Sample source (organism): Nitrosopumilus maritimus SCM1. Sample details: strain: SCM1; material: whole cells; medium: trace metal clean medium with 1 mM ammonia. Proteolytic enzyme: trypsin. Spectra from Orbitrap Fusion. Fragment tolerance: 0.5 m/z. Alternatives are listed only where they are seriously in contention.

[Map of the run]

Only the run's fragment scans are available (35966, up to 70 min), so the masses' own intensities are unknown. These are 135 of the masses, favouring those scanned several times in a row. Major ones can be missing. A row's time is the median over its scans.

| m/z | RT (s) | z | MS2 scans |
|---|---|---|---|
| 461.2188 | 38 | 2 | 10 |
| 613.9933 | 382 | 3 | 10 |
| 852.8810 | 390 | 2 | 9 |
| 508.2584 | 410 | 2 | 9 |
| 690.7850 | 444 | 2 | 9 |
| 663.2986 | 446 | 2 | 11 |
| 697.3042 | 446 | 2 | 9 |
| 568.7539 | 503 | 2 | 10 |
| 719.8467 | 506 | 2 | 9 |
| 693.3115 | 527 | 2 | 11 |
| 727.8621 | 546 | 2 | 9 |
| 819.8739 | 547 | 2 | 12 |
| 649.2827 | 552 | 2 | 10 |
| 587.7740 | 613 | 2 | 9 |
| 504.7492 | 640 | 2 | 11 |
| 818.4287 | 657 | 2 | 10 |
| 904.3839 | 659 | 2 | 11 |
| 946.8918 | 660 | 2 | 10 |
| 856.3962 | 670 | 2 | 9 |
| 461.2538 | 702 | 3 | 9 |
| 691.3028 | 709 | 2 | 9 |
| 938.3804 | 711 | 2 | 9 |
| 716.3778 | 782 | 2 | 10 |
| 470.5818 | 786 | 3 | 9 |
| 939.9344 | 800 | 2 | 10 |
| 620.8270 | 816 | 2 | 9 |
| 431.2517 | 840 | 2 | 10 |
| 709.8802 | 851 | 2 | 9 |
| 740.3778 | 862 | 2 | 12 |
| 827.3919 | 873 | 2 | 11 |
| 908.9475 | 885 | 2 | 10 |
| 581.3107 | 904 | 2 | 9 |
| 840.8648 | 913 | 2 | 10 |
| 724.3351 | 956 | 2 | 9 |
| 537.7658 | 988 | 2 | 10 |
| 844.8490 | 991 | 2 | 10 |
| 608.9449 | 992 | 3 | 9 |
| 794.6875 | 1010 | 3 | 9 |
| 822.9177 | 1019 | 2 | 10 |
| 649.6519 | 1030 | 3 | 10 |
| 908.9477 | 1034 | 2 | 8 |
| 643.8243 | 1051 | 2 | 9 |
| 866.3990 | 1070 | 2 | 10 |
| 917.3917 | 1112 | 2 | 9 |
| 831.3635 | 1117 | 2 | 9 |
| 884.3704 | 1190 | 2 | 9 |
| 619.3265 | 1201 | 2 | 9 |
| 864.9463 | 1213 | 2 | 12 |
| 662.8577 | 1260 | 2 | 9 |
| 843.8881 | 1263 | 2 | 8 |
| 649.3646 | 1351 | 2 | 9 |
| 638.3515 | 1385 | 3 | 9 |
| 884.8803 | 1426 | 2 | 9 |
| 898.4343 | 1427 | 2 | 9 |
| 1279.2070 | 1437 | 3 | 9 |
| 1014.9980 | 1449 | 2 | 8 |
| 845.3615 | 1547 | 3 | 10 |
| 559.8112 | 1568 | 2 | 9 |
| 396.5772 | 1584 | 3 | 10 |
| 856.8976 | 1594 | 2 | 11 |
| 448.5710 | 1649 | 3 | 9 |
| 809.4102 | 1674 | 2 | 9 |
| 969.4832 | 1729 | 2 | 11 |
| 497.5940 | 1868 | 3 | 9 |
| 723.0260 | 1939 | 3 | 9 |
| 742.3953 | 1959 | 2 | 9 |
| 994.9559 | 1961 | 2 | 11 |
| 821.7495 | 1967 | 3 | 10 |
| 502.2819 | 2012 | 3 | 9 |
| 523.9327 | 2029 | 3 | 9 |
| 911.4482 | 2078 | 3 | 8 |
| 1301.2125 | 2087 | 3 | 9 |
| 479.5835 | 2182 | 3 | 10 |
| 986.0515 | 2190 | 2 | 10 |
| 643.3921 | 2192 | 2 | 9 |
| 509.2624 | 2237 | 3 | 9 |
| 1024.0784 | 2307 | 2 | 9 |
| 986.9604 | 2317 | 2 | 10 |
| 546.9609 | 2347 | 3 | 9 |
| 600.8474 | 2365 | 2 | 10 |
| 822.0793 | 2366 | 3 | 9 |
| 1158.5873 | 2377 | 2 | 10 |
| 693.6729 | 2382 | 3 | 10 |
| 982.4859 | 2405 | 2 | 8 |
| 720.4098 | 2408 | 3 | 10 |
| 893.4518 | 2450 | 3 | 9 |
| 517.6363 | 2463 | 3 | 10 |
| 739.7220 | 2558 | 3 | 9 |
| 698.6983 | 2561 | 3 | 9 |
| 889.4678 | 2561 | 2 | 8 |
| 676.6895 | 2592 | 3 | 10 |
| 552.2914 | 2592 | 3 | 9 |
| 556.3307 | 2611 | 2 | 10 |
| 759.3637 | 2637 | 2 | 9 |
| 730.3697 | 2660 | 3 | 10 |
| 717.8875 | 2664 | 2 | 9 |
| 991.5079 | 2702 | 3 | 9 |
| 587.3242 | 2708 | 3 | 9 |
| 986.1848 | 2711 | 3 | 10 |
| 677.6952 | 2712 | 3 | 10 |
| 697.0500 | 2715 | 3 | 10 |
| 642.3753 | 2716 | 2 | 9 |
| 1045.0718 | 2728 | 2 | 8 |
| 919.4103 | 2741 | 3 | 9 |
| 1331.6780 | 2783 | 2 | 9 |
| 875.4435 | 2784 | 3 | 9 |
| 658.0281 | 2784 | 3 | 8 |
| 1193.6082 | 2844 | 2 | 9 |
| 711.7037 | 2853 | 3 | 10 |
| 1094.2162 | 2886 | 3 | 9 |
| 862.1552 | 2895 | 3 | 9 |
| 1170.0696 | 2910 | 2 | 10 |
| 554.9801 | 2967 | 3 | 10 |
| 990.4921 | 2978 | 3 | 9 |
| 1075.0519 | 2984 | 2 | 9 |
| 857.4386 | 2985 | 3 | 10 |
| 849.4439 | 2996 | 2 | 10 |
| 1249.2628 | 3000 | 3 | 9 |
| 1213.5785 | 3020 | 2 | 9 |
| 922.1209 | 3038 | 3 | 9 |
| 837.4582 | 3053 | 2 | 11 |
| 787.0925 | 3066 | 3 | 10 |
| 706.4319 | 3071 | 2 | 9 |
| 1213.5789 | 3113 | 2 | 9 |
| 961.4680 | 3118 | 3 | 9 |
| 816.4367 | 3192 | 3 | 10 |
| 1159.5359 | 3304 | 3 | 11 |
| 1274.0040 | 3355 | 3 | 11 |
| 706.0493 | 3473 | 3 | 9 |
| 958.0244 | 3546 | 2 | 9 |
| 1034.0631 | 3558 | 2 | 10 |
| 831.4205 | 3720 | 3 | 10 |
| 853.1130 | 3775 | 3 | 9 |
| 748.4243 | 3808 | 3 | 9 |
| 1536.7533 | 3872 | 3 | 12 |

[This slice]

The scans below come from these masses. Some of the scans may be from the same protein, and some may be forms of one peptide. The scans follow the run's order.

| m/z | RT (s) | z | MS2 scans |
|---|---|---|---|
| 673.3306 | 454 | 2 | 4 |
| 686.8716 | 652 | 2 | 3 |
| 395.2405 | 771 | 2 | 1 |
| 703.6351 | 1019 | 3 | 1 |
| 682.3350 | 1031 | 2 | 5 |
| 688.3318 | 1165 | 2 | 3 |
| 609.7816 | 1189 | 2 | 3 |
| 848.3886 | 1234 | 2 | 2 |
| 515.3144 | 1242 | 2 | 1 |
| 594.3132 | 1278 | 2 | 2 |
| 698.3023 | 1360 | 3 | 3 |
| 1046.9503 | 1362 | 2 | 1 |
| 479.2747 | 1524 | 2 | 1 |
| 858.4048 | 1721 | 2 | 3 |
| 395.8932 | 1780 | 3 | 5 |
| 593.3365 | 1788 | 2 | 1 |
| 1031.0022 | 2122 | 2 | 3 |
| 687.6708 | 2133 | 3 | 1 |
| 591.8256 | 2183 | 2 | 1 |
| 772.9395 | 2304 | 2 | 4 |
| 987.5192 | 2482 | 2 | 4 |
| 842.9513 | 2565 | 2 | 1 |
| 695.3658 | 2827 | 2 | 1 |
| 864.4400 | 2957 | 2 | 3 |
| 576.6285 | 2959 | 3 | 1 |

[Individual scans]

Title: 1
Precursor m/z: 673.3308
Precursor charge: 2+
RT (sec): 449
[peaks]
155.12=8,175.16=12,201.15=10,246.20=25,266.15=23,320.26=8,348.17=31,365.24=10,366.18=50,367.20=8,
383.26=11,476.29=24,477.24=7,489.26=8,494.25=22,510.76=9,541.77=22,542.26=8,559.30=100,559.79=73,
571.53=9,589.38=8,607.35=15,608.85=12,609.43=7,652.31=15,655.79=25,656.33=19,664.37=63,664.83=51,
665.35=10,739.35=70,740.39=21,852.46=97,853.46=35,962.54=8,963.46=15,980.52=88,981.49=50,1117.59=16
Match: EVHQLSYNEAR
Chance of being right: 99%
Other candidates: n/a
Peak identities:
y1: 175.16
a2: 201.15
y2: 246.20
b3-H2O: 348.17
b3: 366.18
b3 13C: 367.20
b4-H2O: 476.29
y4: 489.26
b4: 494.25
y9++: 559.30
b5-H2O: 589.38
b5: 607.35
y10++: 608.85
y5: 652.31
precursor-H2O++: 664.37
y6: 739.35
y6 13C: 740.39
y7: 852.46
y7 13C: 853.46
y8-H2O: 962.54
y8-NH3: 963.46
y8: 980.52
y8 13C: 981.49
y9: 1117.59

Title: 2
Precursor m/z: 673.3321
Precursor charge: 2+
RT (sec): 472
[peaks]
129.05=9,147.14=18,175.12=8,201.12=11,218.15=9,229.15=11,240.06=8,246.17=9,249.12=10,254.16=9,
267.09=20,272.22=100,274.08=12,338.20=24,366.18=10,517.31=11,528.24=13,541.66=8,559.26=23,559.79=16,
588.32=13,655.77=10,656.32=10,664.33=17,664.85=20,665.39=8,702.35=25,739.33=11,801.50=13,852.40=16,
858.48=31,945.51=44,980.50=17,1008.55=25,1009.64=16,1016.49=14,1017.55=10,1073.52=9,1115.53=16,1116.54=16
The same precursor as scan 1 and at about the same time. Shared peaks include scan 1's b3, y1, y2, y6, y7, y8 and y9++.
Match: EVHQLSYNEAR
Chance of being right: 99%
Other candidates: n/a
Peak identities:
y1: 175.12
a2: 201.12
b2: 229.15
y2: 246.17
a3: 338.20
b3: 366.18
y9++: 559.26
precursor-H2O++: 664.33
y6: 739.33
y7: 852.40
y8: 980.50

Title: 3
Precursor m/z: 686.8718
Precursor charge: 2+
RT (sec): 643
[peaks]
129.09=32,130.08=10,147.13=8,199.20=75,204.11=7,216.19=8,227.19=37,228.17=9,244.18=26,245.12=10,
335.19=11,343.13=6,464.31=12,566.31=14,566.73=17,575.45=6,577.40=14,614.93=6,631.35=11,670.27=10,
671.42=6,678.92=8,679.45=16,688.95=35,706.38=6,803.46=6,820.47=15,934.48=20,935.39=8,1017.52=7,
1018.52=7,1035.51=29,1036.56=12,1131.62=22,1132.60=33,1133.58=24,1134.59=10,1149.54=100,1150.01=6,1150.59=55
Match: ILELVDDENKGK
Chance of being right: 90%
Other candidates: n/a
Peak identities:
y1-H2O: 129.09
y1: 147.13
a2: 199.20
y2: 204.11
b2: 227.19
y5: 575.45
y9: 1017.52

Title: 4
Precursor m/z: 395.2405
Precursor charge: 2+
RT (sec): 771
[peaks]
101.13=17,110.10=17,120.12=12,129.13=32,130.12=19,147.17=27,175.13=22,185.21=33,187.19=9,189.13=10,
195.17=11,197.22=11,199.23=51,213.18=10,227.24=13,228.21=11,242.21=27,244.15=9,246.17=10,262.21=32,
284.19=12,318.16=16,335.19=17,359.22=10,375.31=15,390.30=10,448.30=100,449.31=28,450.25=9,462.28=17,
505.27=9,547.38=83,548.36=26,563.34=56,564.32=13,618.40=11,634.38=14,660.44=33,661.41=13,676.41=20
Match: LLTSLDK
Chance of being right: 60%
Other candidates: LLTSIDK 40%
Peak identities for the leading candidate:
y1-H2O: 129.13
y1: 147.17
a2: 199.23
b2: 227.24
y2-H2O: 244.15
y2: 262.21
y3: 375.31
y4: 462.28
y5: 563.34
y5 13C: 564.32
y6: 676.41

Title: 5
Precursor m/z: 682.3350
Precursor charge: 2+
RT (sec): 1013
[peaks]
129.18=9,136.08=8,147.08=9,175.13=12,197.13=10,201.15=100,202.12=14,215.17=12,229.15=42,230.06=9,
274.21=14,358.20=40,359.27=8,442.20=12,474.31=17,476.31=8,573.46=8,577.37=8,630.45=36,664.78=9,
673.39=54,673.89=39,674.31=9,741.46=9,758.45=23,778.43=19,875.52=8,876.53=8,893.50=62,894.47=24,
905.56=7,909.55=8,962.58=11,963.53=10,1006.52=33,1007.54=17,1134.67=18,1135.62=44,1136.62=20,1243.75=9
Match: DIEIDSNTSIEK
Chance of being right: 99%
Other candidates: n/a
Peak identities:
y1-H2O: 129.18
y1: 147.08
a2: 201.15
b2: 229.15
b3: 358.20
b3 13C: 359.27
y4: 476.31
y5: 577.37
precursor-H2O++: 673.39
y7: 778.43
y8-H2O: 875.52
y8-NH3: 876.53
y8: 893.50
y8 13C: 894.47
y9: 1006.52
y9 13C: 1007.54
y10: 1135.62
y10 13C: 1136.62

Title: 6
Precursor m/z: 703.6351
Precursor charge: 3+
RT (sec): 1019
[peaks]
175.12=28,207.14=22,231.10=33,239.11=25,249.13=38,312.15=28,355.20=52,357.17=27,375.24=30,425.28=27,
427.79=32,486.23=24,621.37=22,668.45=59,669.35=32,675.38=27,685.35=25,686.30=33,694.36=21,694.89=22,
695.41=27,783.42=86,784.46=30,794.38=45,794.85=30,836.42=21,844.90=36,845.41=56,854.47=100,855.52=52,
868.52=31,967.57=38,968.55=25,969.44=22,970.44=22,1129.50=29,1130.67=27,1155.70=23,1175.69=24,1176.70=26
Match: EGSFTM(+15.99)DDNELADQDIHR
Chance of being right: 99%
Other candidates: n/a
Peak identities:
y1: 175.12
y2: 312.15
y3: 425.28
y7++: 427.79
y5: 668.45
y6: 783.42
y6 13C: 784.46
y13++: 794.38
y14++: 844.90
y7: 854.47
y7 13C: 855.52
y8: 967.57
y8 13C: 968.55

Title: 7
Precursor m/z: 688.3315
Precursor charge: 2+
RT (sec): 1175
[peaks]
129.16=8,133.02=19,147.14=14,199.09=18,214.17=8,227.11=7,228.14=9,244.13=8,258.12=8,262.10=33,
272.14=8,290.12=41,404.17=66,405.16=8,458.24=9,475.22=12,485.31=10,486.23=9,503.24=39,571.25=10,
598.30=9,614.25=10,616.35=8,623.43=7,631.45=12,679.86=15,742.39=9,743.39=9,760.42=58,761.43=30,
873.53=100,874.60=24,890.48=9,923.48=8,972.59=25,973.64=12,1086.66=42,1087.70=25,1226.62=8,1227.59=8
Match: C(+57.02)ENVIEQNLEK
Chance of being right: 99%
Other candidates: n/a
Peak identities:
y1-H2O: 129.16
a1: 133.02
y1: 147.14
y2-H2O: 258.12
a2: 262.10
b2-H2O: 272.14
b2: 290.12
b3: 404.17
b3 13C: 405.16
a4: 475.22
y4-H2O or b4-H2O: 485.31
b4 or y4: 503.24
b5-H2O: 598.30
b5: 616.35
y5: 631.45
y6-H2O: 742.39
y6-NH3: 743.39
y6: 760.42
y6 13C: 761.43
y7: 873.53
y7 13C: 874.60
y8: 972.59
y8 13C: 973.64
y9: 1086.66
y9 13C: 1087.70

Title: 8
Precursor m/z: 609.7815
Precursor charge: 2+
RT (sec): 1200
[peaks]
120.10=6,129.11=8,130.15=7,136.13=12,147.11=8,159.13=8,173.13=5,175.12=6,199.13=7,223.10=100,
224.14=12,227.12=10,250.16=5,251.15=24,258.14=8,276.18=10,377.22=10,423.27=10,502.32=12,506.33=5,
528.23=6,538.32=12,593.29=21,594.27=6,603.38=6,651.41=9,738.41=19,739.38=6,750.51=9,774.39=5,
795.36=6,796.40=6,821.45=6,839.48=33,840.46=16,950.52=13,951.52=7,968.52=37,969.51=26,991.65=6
Match: SYETSIDFEK
Chance of being right: 99%
Other candidates: n/a
Peak identities:
immonium F: 120.10
y1-H2O: 129.11
immonium Y: 136.13
y1: 147.11
a2: 223.10
b2: 251.15
y2-H2O: 258.14
y2: 276.18
y3: 423.27
y4: 538.32
y5: 651.41
y6: 738.41
y6 13C: 739.38
b7: 796.40
y7-H2O: 821.45
y7: 839.48
y7 13C: 840.46
y8-H2O: 950.52
y8: 968.52
y8 13C: 969.51

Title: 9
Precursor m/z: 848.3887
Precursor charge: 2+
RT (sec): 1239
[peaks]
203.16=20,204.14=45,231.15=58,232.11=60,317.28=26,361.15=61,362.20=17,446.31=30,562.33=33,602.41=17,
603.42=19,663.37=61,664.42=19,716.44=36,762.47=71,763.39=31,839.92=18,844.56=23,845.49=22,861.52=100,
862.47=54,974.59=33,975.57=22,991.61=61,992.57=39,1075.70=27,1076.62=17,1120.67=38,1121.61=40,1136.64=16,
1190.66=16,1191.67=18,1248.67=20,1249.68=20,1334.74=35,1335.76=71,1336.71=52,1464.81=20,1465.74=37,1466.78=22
Match: C(+57.02)AESQEFQNGVEGLK
Chance of being right: 99%
Other candidates: n/a
Peak identities:
a2: 204.14
b2: 232.11
y3: 317.28
b3: 361.15
b3 13C: 362.20
y4: 446.31
y6: 602.41
y7: 716.44
y8: 844.56
y9-NH3: 974.59
y9-NH3 13C: 975.57
y9: 991.61
y9 13C: 992.57
y10: 1120.67
y11: 1248.67
y11 13C: 1249.68
y12: 1335.76
y12 13C: 1336.71
y13: 1464.81

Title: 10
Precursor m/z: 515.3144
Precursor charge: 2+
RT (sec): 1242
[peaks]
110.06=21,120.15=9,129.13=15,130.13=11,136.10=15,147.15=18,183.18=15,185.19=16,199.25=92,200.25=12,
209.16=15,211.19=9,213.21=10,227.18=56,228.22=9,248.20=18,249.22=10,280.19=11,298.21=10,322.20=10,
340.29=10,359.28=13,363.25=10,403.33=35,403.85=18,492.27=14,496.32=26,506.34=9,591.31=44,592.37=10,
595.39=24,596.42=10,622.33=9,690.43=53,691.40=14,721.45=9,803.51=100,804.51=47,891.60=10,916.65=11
Match: IIIVVEDTK
Chance of being right: 99%
Other candidates: n/a
Peak identities:
y1-H2O: 129.13
y1: 147.15
a2: 199.25
b2-H2O: 209.16
b2: 227.18
y2: 248.20
b3-H2O: 322.20
b3: 340.29
y3: 363.25
y4: 492.27
precursor-H2O++: 506.34
y5: 591.31
y5 13C: 592.37
y6: 690.43
y6 13C: 691.40
y7: 803.51
y7 13C: 804.51
y8: 916.65

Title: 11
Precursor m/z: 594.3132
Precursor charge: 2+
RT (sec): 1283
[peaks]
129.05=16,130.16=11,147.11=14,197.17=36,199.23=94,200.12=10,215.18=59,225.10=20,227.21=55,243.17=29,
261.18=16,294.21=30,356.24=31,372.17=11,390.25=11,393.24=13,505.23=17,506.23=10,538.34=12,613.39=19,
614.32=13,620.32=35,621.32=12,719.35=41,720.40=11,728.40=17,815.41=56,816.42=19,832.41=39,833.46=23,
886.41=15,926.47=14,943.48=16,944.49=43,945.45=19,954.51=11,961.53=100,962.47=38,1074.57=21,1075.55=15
Relative to scan 3, the neutral mass is about 185.12 Da lighter. The peaks in common include that scan's b2 and y1. Shifted by that mass: scan 3's y5 to 390.25 (y3 here), y9 to 832.41 (y7 here).
Match: ILELVDDENK
Chance of being right: 99%
Other candidates: n/a
Peak identities:
y1-H2O: 129.05
y1: 147.11
a2: 199.23
b2: 227.21
y2-H2O: 243.17
y2: 261.18
b3: 356.24
y3-H2O: 372.17
y3: 390.25
y4: 505.23
y5: 620.32
y5 13C: 621.32
y6: 719.35
y6 13C: 720.40
y7-NH3: 815.41
y7-NH3 13C: 816.42
y7: 832.41
y7 13C: 833.46
y8-H2O: 943.48
y8-NH3: 944.49
y8-NH3 13C: 945.45
y8: 961.53
y8 13C: 962.47
y9: 1074.57
y9 13C: 1075.55

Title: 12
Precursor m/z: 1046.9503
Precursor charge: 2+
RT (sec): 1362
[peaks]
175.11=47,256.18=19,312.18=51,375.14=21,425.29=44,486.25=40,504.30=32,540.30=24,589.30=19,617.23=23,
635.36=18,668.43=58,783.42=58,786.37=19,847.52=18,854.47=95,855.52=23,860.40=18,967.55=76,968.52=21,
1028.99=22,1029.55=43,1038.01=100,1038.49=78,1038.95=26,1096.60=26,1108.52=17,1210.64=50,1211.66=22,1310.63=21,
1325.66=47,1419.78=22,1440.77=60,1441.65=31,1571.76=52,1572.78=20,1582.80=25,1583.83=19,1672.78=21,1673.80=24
Against scan 6, this peptide measures about 16.00 Da lighter. Recurring here: that scan's y1, y2, y3, y5, y6, y7 and y8. Shifted by that mass, divided by the ion's charge: scan 6's y13++ to 786.37.
Match: EGSFTMDDNELADQDIHR
Chance of being right: 99%
Other candidates: n/a
Peak identities:
y1: 175.11
b3-H2O: 256.18
y2: 312.18
y3: 425.29
b5-H2O: 504.30
y4: 540.30
b6-H2O: 635.36
y5: 668.43
y6: 783.42
y13++: 786.37
y7: 854.47
y7 13C: 855.52
y8: 967.55
y8 13C: 968.52
precursor-H2O++: 1038.01
y9: 1096.60
b10-H2O: 1108.52
y10: 1210.64
y10 13C: 1211.66
b12: 1310.63
y11: 1325.66
y12: 1440.77
y12 13C: 1441.65
y13: 1571.76
y13 13C: 1572.78
y14: 1672.78
y14 13C: 1673.80

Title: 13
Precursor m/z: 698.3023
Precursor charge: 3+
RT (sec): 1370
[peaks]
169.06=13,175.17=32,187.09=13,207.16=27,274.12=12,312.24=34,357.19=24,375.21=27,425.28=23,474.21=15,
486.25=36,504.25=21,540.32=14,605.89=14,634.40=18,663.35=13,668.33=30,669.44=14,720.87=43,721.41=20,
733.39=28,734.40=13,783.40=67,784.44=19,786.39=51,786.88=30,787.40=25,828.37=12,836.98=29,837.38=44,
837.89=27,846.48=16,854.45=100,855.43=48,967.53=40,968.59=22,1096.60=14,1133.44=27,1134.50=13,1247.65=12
Same neutral mass as scan 12, at another charge and at about the same time. Shared peaks include that scan's y3, y4, y5, y6, y7, y8, y9 and y13++.
Match: EGSFTMDDNELADQDIHR
Chance of being right: 99%
Other candidates: n/a
Peak identities:
b2-H2O: 169.06
y1: 175.17
b2: 187.09
b3: 274.12
y2: 312.24
y3: 425.28
b5-H2O: 504.25
y4: 540.32
y10++: 605.89
y11++: 663.35
y5: 668.33
y5 13C: 669.44
y12++: 720.87
y6: 783.40
y6 13C: 784.44
y13++: 786.39
y14++: 836.98
y7: 854.45
y7 13C: 855.43
y8: 967.53
y8 13C: 968.59
y9: 1096.60

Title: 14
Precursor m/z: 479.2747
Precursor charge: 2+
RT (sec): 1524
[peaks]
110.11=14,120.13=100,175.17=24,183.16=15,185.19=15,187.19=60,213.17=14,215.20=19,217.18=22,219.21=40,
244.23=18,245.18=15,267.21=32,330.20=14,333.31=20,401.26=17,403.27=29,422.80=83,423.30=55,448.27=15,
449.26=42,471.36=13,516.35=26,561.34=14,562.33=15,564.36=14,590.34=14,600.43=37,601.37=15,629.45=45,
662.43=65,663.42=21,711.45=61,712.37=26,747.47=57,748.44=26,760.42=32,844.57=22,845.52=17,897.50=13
Match: LPFEINPK
Chance of being right: 99%
Other candidates: n/a
Peak identities:
immonium F: 120.13
a2: 183.16
y2: 244.23
a3: 330.20
y7++: 422.80
y4: 471.36
y5: 600.43
y5 13C: 601.37
y6: 747.47
y6 13C: 748.44
y7: 844.57

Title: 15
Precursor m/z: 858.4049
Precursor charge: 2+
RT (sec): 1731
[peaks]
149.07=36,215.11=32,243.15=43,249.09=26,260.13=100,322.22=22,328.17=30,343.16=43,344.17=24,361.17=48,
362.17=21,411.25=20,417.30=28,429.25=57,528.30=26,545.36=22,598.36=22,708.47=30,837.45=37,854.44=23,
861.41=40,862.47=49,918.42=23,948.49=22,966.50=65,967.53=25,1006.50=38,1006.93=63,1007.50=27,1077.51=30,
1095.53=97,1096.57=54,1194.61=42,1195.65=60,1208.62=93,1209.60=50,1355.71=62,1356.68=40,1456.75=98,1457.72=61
Match: MQTFLEEEYQNGVK
Chance of being right: 99%
Other candidates: n/a
Peak identities:
b2-NH3: 243.15
b2: 260.13
b3-H2O: 343.16
b3: 361.17
y4: 417.30
y5-NH3: 528.30
y5: 545.36
y6: 708.47
y7: 837.45
b7-H2O: 861.41
y8-H2O: 948.49
y8: 966.50
y8 13C: 967.53
y9: 1095.53
y9 13C: 1096.57
y10: 1208.62
y10 13C: 1209.60
y11: 1355.71
y11 13C: 1356.68
y12: 1456.75
y12 13C: 1457.72

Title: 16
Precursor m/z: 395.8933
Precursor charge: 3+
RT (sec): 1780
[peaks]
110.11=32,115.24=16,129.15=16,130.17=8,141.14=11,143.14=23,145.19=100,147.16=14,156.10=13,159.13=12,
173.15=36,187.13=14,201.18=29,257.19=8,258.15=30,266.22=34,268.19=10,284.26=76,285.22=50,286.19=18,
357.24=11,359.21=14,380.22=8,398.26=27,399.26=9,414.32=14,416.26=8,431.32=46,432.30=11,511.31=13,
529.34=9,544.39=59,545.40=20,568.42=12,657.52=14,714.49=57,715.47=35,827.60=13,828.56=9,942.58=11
Match: TAADLGILFHK
Chance of being right: 99%
Other candidates: n/a
Peak identities:
immonium H: 110.11
y1-H2O: 129.15
a2: 145.19
y1: 147.16
b2: 173.15
y2-H2O: 266.22
y2: 284.26
b4: 359.21
y7++ or y3-NH3: 414.32
y3: 431.32
y3 13C: 432.30
b6-H2O or b10-H2O++: 511.31
b6: 529.34
y4: 544.39
y4 13C: 545.40
y5: 657.52
y6: 714.49
y6 13C: 715.47
y7: 827.60
y7 13C: 828.56
y8: 942.58

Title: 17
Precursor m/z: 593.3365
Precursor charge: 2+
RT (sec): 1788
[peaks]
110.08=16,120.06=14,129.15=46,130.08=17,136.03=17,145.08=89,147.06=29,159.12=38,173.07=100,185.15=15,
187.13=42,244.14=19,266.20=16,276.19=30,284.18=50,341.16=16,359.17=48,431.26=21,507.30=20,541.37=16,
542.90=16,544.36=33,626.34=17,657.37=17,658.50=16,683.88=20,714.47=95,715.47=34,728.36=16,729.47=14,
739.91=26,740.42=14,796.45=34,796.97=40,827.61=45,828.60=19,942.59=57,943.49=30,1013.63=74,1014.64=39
Same neutral mass as scan 16, in a different charge state and at about the same time. Recurring here: that scan's y1, y2, y3, y4, y5, y6, y7 and y8.
Match: TAADLGILFHK
Chance of being right: 99%
Other candidates: n/a
Peak identities:
immonium H: 110.08
immonium F: 120.06
y1-H2O: 129.15
a2: 145.08
y1: 147.06
b2: 173.07
b3: 244.14
y2-H2O: 266.20
y2: 284.18
b4-H2O: 341.16
b4: 359.17
y3: 431.26
y9++: 507.30
y10++: 542.90
y4: 544.36
y5: 657.37
y6: 714.47
y6 13C: 715.47
y7: 827.61
y7 13C: 828.60
y8: 942.59
y8 13C: 943.49
y9: 1013.63
y9 13C: 1014.64

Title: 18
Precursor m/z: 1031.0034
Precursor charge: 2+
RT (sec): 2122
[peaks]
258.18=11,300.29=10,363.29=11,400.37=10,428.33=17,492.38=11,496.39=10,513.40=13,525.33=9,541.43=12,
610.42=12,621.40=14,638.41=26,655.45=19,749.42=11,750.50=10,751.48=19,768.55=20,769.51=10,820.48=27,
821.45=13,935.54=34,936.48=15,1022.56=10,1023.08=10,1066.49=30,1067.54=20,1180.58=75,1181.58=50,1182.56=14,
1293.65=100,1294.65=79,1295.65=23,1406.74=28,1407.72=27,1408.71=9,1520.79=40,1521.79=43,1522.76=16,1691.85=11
Match: IGEAGLNILNMDAQEETSR
Chance of being right: 99%
Other candidates: n/a
Peak identities:
b3: 300.29
y3: 363.29
a5: 400.37
b5: 428.33
y4: 492.38
a6: 513.40
b6: 541.43
y5: 621.40
b7-NH3: 638.41
b7: 655.45
y6: 749.42
b8-NH3: 751.48
b8: 768.55
b8 13C: 769.51
y7: 820.48
y7 13C: 821.45
y8: 935.54
y8 13C: 936.48
y9: 1066.49
y9 13C: 1067.54
y10: 1180.58
y10 13C: 1181.58
y11: 1293.65
y11 13C: 1294.65
y12: 1406.74
y12 13C: 1407.72
y13: 1520.79
y13 13C: 1521.79

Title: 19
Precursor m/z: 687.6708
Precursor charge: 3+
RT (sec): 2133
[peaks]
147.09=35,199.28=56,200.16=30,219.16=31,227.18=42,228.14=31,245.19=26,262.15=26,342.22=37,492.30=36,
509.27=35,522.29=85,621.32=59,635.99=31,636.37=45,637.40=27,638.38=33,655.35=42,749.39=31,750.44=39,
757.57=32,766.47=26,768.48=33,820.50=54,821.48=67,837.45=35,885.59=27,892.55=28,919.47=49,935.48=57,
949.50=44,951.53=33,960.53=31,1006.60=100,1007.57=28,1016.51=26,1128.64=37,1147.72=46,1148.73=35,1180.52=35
The same neutral mass as scan 18, in a different charge state and at about the same time. Shared peaks include that scan's b7, b8, y4, y5, y6, y7, y8 and y10.
Match: IGEAGLNILNMDAQEETSR
Chance of being right: 99%
Other candidates: n/a
Peak identities:
y2-NH3: 245.19
y2: 262.15
y4: 492.30
y5: 621.32
b7-NH3 or y11-H2O++: 638.38
b7: 655.35
y6: 749.39
b8-H2O: 750.44
b8: 768.48
y7: 820.50
y8: 935.48
y10: 1180.52

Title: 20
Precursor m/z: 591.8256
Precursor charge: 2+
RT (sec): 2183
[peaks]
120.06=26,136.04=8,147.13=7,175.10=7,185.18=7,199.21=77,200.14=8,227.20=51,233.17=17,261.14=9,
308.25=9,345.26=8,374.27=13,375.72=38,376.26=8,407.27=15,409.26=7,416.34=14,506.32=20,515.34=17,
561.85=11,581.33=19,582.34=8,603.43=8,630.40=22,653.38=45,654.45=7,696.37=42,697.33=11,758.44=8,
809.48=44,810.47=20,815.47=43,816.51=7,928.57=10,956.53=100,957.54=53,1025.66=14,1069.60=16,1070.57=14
Match: ILFLDGDYVK
Chance of being right: 99%
Other candidates: n/a
Peak identities:
immonium F: 120.06
immonium Y: 136.04
y1: 147.13
a2: 199.21
b2: 227.20
b3: 374.27
y3: 409.26
y4-H2O: 506.32
y5: 581.33
y5 13C: 582.34
y6: 696.37
y6 13C: 697.33
y7: 809.48
y7 13C: 810.47
y8: 956.53
y8 13C: 957.54
y9: 1069.60

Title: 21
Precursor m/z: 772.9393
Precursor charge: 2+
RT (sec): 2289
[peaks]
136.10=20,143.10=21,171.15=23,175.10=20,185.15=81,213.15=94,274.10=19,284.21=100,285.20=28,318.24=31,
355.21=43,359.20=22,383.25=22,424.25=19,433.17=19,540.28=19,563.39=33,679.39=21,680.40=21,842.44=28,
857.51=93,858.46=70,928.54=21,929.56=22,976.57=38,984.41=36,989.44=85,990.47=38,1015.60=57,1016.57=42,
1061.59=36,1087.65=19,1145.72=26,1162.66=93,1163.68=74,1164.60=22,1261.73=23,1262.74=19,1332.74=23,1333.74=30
Match: VIAVFSAPLTLDNGK
Chance of being right: 99%
Other candidates: n/a
Peak identities:
a2: 185.15
b2: 213.15
b3: 284.21
y3: 318.24
b4: 383.25
y4: 433.17
y8: 857.51
y9: 928.54
y10: 1015.60
y10 13C: 1016.57
y11: 1162.66
y11 13C: 1163.68
y12: 1261.73
y12 13C: 1262.74
y13: 1332.74

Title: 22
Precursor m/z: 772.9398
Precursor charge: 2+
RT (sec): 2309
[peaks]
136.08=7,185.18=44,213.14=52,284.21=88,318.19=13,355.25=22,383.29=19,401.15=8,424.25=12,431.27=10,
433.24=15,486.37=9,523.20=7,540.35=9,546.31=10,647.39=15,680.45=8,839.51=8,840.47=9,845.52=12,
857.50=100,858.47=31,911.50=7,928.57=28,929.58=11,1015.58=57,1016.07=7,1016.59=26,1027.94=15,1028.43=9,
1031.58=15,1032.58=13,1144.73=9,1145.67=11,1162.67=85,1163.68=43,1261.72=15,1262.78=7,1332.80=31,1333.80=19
Same precursor as scan 21 and at about the same time. Recurring here: that scan's y3, y4, y8, y9, y10, y11, y12 and y13.
Match: VIAVFSAPLTLDNGK
Chance of being right: 99%
Other candidates: n/a
Peak identities:
a2: 185.18
b2: 213.14
b3: 284.21
y3: 318.19
a4: 355.25
b4: 383.29
y4: 433.24
y5: 546.31
y6: 647.39
y8-H2O: 839.51
y8-NH3: 840.47
y8: 857.50
y8 13C: 858.47
y9-NH3: 911.50
y9: 928.57
y9 13C: 929.58
y10: 1015.58
y11-H2O: 1144.73
y11-NH3: 1145.67
y11: 1162.67
y11 13C: 1163.68
y12: 1261.72
y12 13C: 1262.78
y13: 1332.80
y13 13C: 1333.80

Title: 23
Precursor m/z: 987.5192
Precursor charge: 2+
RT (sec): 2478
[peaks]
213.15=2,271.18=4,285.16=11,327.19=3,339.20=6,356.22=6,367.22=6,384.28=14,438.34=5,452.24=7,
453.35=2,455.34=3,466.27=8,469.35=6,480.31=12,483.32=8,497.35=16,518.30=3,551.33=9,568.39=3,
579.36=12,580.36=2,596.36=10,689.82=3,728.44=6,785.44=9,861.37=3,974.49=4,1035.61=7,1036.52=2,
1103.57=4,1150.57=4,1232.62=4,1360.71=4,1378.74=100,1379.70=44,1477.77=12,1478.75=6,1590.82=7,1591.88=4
Match: LGNVLVPMDSYGPLIEEK
Chance of being right: 99%
Other candidates: n/a
Peak identities:
b3: 285.16
a4: 356.22
b4-NH3: 367.22
b4: 384.28
a5: 469.35
b5-NH3: 480.31
b5: 497.35
y4: 518.30
a6: 568.39
b6-NH3: 579.36
b6-NH3 13C: 580.36
b6: 596.36
y12++: 689.82
y6: 728.44
y7: 785.44
y9: 1035.61
y9 13C: 1036.52
y10: 1150.57
y12-H2O: 1360.71
y12: 1378.74
y12 13C: 1379.70
y13: 1477.77
y13 13C: 1478.75
y14: 1590.82
y14 13C: 1591.88

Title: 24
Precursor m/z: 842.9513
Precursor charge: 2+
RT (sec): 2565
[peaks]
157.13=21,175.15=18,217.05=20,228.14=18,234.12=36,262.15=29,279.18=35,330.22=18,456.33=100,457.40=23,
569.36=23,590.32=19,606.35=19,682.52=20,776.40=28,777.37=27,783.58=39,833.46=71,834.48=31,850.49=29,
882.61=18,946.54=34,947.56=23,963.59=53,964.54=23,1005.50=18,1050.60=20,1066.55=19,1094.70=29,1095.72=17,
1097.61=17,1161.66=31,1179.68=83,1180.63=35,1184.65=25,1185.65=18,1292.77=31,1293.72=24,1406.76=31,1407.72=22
Match: AISAIHQEISEINFI
Chance of being right: 99%
Other candidates: n/a
Peak identities:
a2: 157.13
y2-NH3: 262.15
y2: 279.18
b5: 456.33
b5 13C: 457.40
b11++: 590.32
y10-H2O++: 606.35
b8: 850.49
b9-NH3 or y8-H2O: 946.54
b9: 963.59
y8: 964.54
b10: 1050.60
b11-H2O: 1161.66
b11: 1179.68
b11 13C: 1180.63
b12: 1292.77
b12 13C: 1293.72
b13: 1406.76
b13 13C: 1407.72

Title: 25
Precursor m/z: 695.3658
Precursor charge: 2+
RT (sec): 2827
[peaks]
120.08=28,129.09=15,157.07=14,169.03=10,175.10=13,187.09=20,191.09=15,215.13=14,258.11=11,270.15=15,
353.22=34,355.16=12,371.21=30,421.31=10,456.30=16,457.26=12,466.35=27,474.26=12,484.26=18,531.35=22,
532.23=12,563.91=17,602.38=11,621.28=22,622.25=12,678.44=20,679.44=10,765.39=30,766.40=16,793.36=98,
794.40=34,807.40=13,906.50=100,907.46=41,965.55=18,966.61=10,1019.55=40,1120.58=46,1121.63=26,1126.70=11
Match: GVITLIGDEMWR
Chance of being right: 99%
Other candidates: n/a
Peak identities:
a2: 129.09
b2: 157.07
y1: 175.10
b3: 270.15
b4-H2O: 353.22
b4: 371.21
a5: 456.30
b5-H2O: 466.35
y3-H2O: 474.26
b5: 484.26
y4: 621.28
y6: 793.36
y6 13C: 794.40
y7: 906.50
y7 13C: 907.46
y8: 1019.55
y9: 1120.58
y9 13C: 1121.63

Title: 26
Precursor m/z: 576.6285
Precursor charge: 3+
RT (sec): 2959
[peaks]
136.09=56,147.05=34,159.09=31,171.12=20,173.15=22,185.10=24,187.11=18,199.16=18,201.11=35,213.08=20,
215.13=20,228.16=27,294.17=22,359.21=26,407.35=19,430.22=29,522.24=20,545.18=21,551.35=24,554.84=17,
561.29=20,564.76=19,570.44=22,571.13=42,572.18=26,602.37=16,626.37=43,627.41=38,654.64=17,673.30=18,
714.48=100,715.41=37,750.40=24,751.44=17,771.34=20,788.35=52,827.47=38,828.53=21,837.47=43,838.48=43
Match: LNMAGDADLLSGYIFK
Chance of being right: 99%
Other candidates: n/a
Peak identities:
immonium Y: 136.09
y1: 147.05
b2: 228.16
y2: 294.17
b3: 359.21
y3: 407.35
b4: 430.22
b11++: 551.35
y10-H2O++: 554.84
y4: 570.44
b6: 602.37
y5: 627.41
b7: 673.30
y6: 714.48
y6 13C: 715.41
b8-NH3: 771.34
b8: 788.35
y7: 827.47
y7 13C: 828.53

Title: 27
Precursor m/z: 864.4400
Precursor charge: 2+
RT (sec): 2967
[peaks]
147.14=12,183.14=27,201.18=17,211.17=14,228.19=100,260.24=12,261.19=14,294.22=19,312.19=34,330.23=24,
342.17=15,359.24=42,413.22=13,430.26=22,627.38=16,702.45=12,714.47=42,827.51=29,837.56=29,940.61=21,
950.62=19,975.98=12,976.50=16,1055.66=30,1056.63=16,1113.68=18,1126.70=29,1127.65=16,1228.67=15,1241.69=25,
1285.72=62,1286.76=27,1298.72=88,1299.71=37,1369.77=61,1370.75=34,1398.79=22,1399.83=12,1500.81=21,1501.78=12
The same neutral mass as scan 26, at another charge and at about the same time. The peaks in common include scan 26's b2, b3, b4, y1, y2, y5, y6 and y7.
Match: LNMAGDADLLSGYIFK
Chance of being right: 99%
Other candidates: n/a
Peak identities:
y1: 147.14
b2-NH3: 211.17
b2: 228.19
y2: 294.22
b3-NH3: 342.17
b3: 359.24
b4-NH3: 413.22
b4: 430.26
y5: 627.38
y6: 714.47
y7: 827.51
y8: 940.61
y9: 1055.66
y9 13C: 1056.63
y10: 1126.70
y10 13C: 1127.65
y11: 1241.69
y12: 1298.72
y12 13C: 1299.71
y13: 1369.77
y13 13C: 1370.75
y14: 1500.81
y14 13C: 1501.78

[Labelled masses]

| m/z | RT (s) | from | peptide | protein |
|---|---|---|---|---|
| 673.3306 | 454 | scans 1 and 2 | EVHQLSYNEAR | Aspartate/glutamate/uridylate kinase (A9A1W8) |
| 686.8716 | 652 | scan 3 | ILELVDDENKGK | Aspartate/glutamate/uridylate kinase (A9A1W8) |
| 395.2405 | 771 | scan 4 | LLTSLDK (I or L uncertain) | Aspartate/glutamate/uridylate kinase (A9A1W8) |
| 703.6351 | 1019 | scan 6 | EGSFTM(+15.99)DDNELADQDIHR | Deoxyhypusine synthase (A9A3B5) |
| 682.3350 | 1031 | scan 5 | DIEIDSNTSIEK | Deoxyhypusine synthase (A9A3B5) |
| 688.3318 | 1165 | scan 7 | C(+57.02)ENVIEQNLEK | Aspartate/glutamate/uridylate kinase (A9A1W8) |
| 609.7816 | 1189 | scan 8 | SYETSIDFEK | Aspartate/glutamate/uridylate kinase (A9A1W8) |
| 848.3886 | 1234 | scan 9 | C(+57.02)AESQEFQNGVEGLK | Uncharacterized protein (A9A3W6) |
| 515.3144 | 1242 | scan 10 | IIIVVEDTK | Aspartate/glutamate/uridylate kinase (A9A1W8) |
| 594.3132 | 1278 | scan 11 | ILELVDDENK | Aspartate/glutamate/uridylate kinase (A9A1W8) |
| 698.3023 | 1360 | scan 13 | EGSFTMDDNELADQDIHR | Deoxyhypusine synthase (A9A3B5) |
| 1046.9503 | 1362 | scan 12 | EGSFTMDDNELADQDIHR | Deoxyhypusine synthase (A9A3B5) |
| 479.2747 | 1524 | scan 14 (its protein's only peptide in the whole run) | LPFEINPK | Uncharacterized protein (A9A4U6) (rests on one peptide) |
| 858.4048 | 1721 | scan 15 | MQTFLEEEYQNGVK | Deoxyhypusine synthase (A9A3B5) |
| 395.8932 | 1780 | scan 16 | TAADLGILFHK | Aspartate/glutamate/uridylate kinase (A9A1W8) |
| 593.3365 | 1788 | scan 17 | TAADLGILFHK | Aspartate/glutamate/uridylate kinase (A9A1W8) |
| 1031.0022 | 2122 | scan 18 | IGEAGLNILNMDAQEETSR | Aspartate/glutamate/uridylate kinase (A9A1W8) |
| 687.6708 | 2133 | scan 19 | IGEAGLNILNMDAQEETSR | Aspartate/glutamate/uridylate kinase (A9A1W8) |
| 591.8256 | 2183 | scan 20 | ILFLDGDYVK | Aspartate/glutamate/uridylate kinase (A9A1W8) |
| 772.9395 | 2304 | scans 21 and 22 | VIAVFSAPLTLDNGK | Aspartate/glutamate/uridylate kinase (A9A1W8) |
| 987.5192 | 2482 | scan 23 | LGNVLVPMDSYGPLIEEK | Deoxyhypusine synthase (A9A3B5) |
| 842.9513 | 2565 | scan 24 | AISAIHQEISEINFI | Aspartate/glutamate/uridylate kinase (A9A1W8) |
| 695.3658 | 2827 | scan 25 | GVITLIGDEMWR | Aspartate/glutamate/uridylate kinase (A9A1W8) |
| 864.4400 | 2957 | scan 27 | LNMAGDADLLSGYIFK | Deoxyhypusine synthase (A9A3B5) |
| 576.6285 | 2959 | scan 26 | LNMAGDADLLSGYIFK | Deoxyhypusine synthase (A9A3B5) |

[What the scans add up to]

- Scans 1, 2, 3, 4, 7, 8, 10, 11, 16, 17, 18, 19, 20, 21, 22, 24 and 25: 13 peptides of Aspartate/glutamate/uridylate kinase (Nmar_0193, A9A1W8). These scans cover residues 37-51, 84-106, 220-240, 258-268, 343-349, 372-381, 401-412, 424-451 and 457-471 of its 471 residues.
- Scans 5, 6, 12, 13, 15, 23, 26 and 27: 5 peptides of Deoxyhypusine synthase (Nmar_0648, A9A3B5). These scans cover residues 10-21, 104-153 and 210-225 of its 313 residues.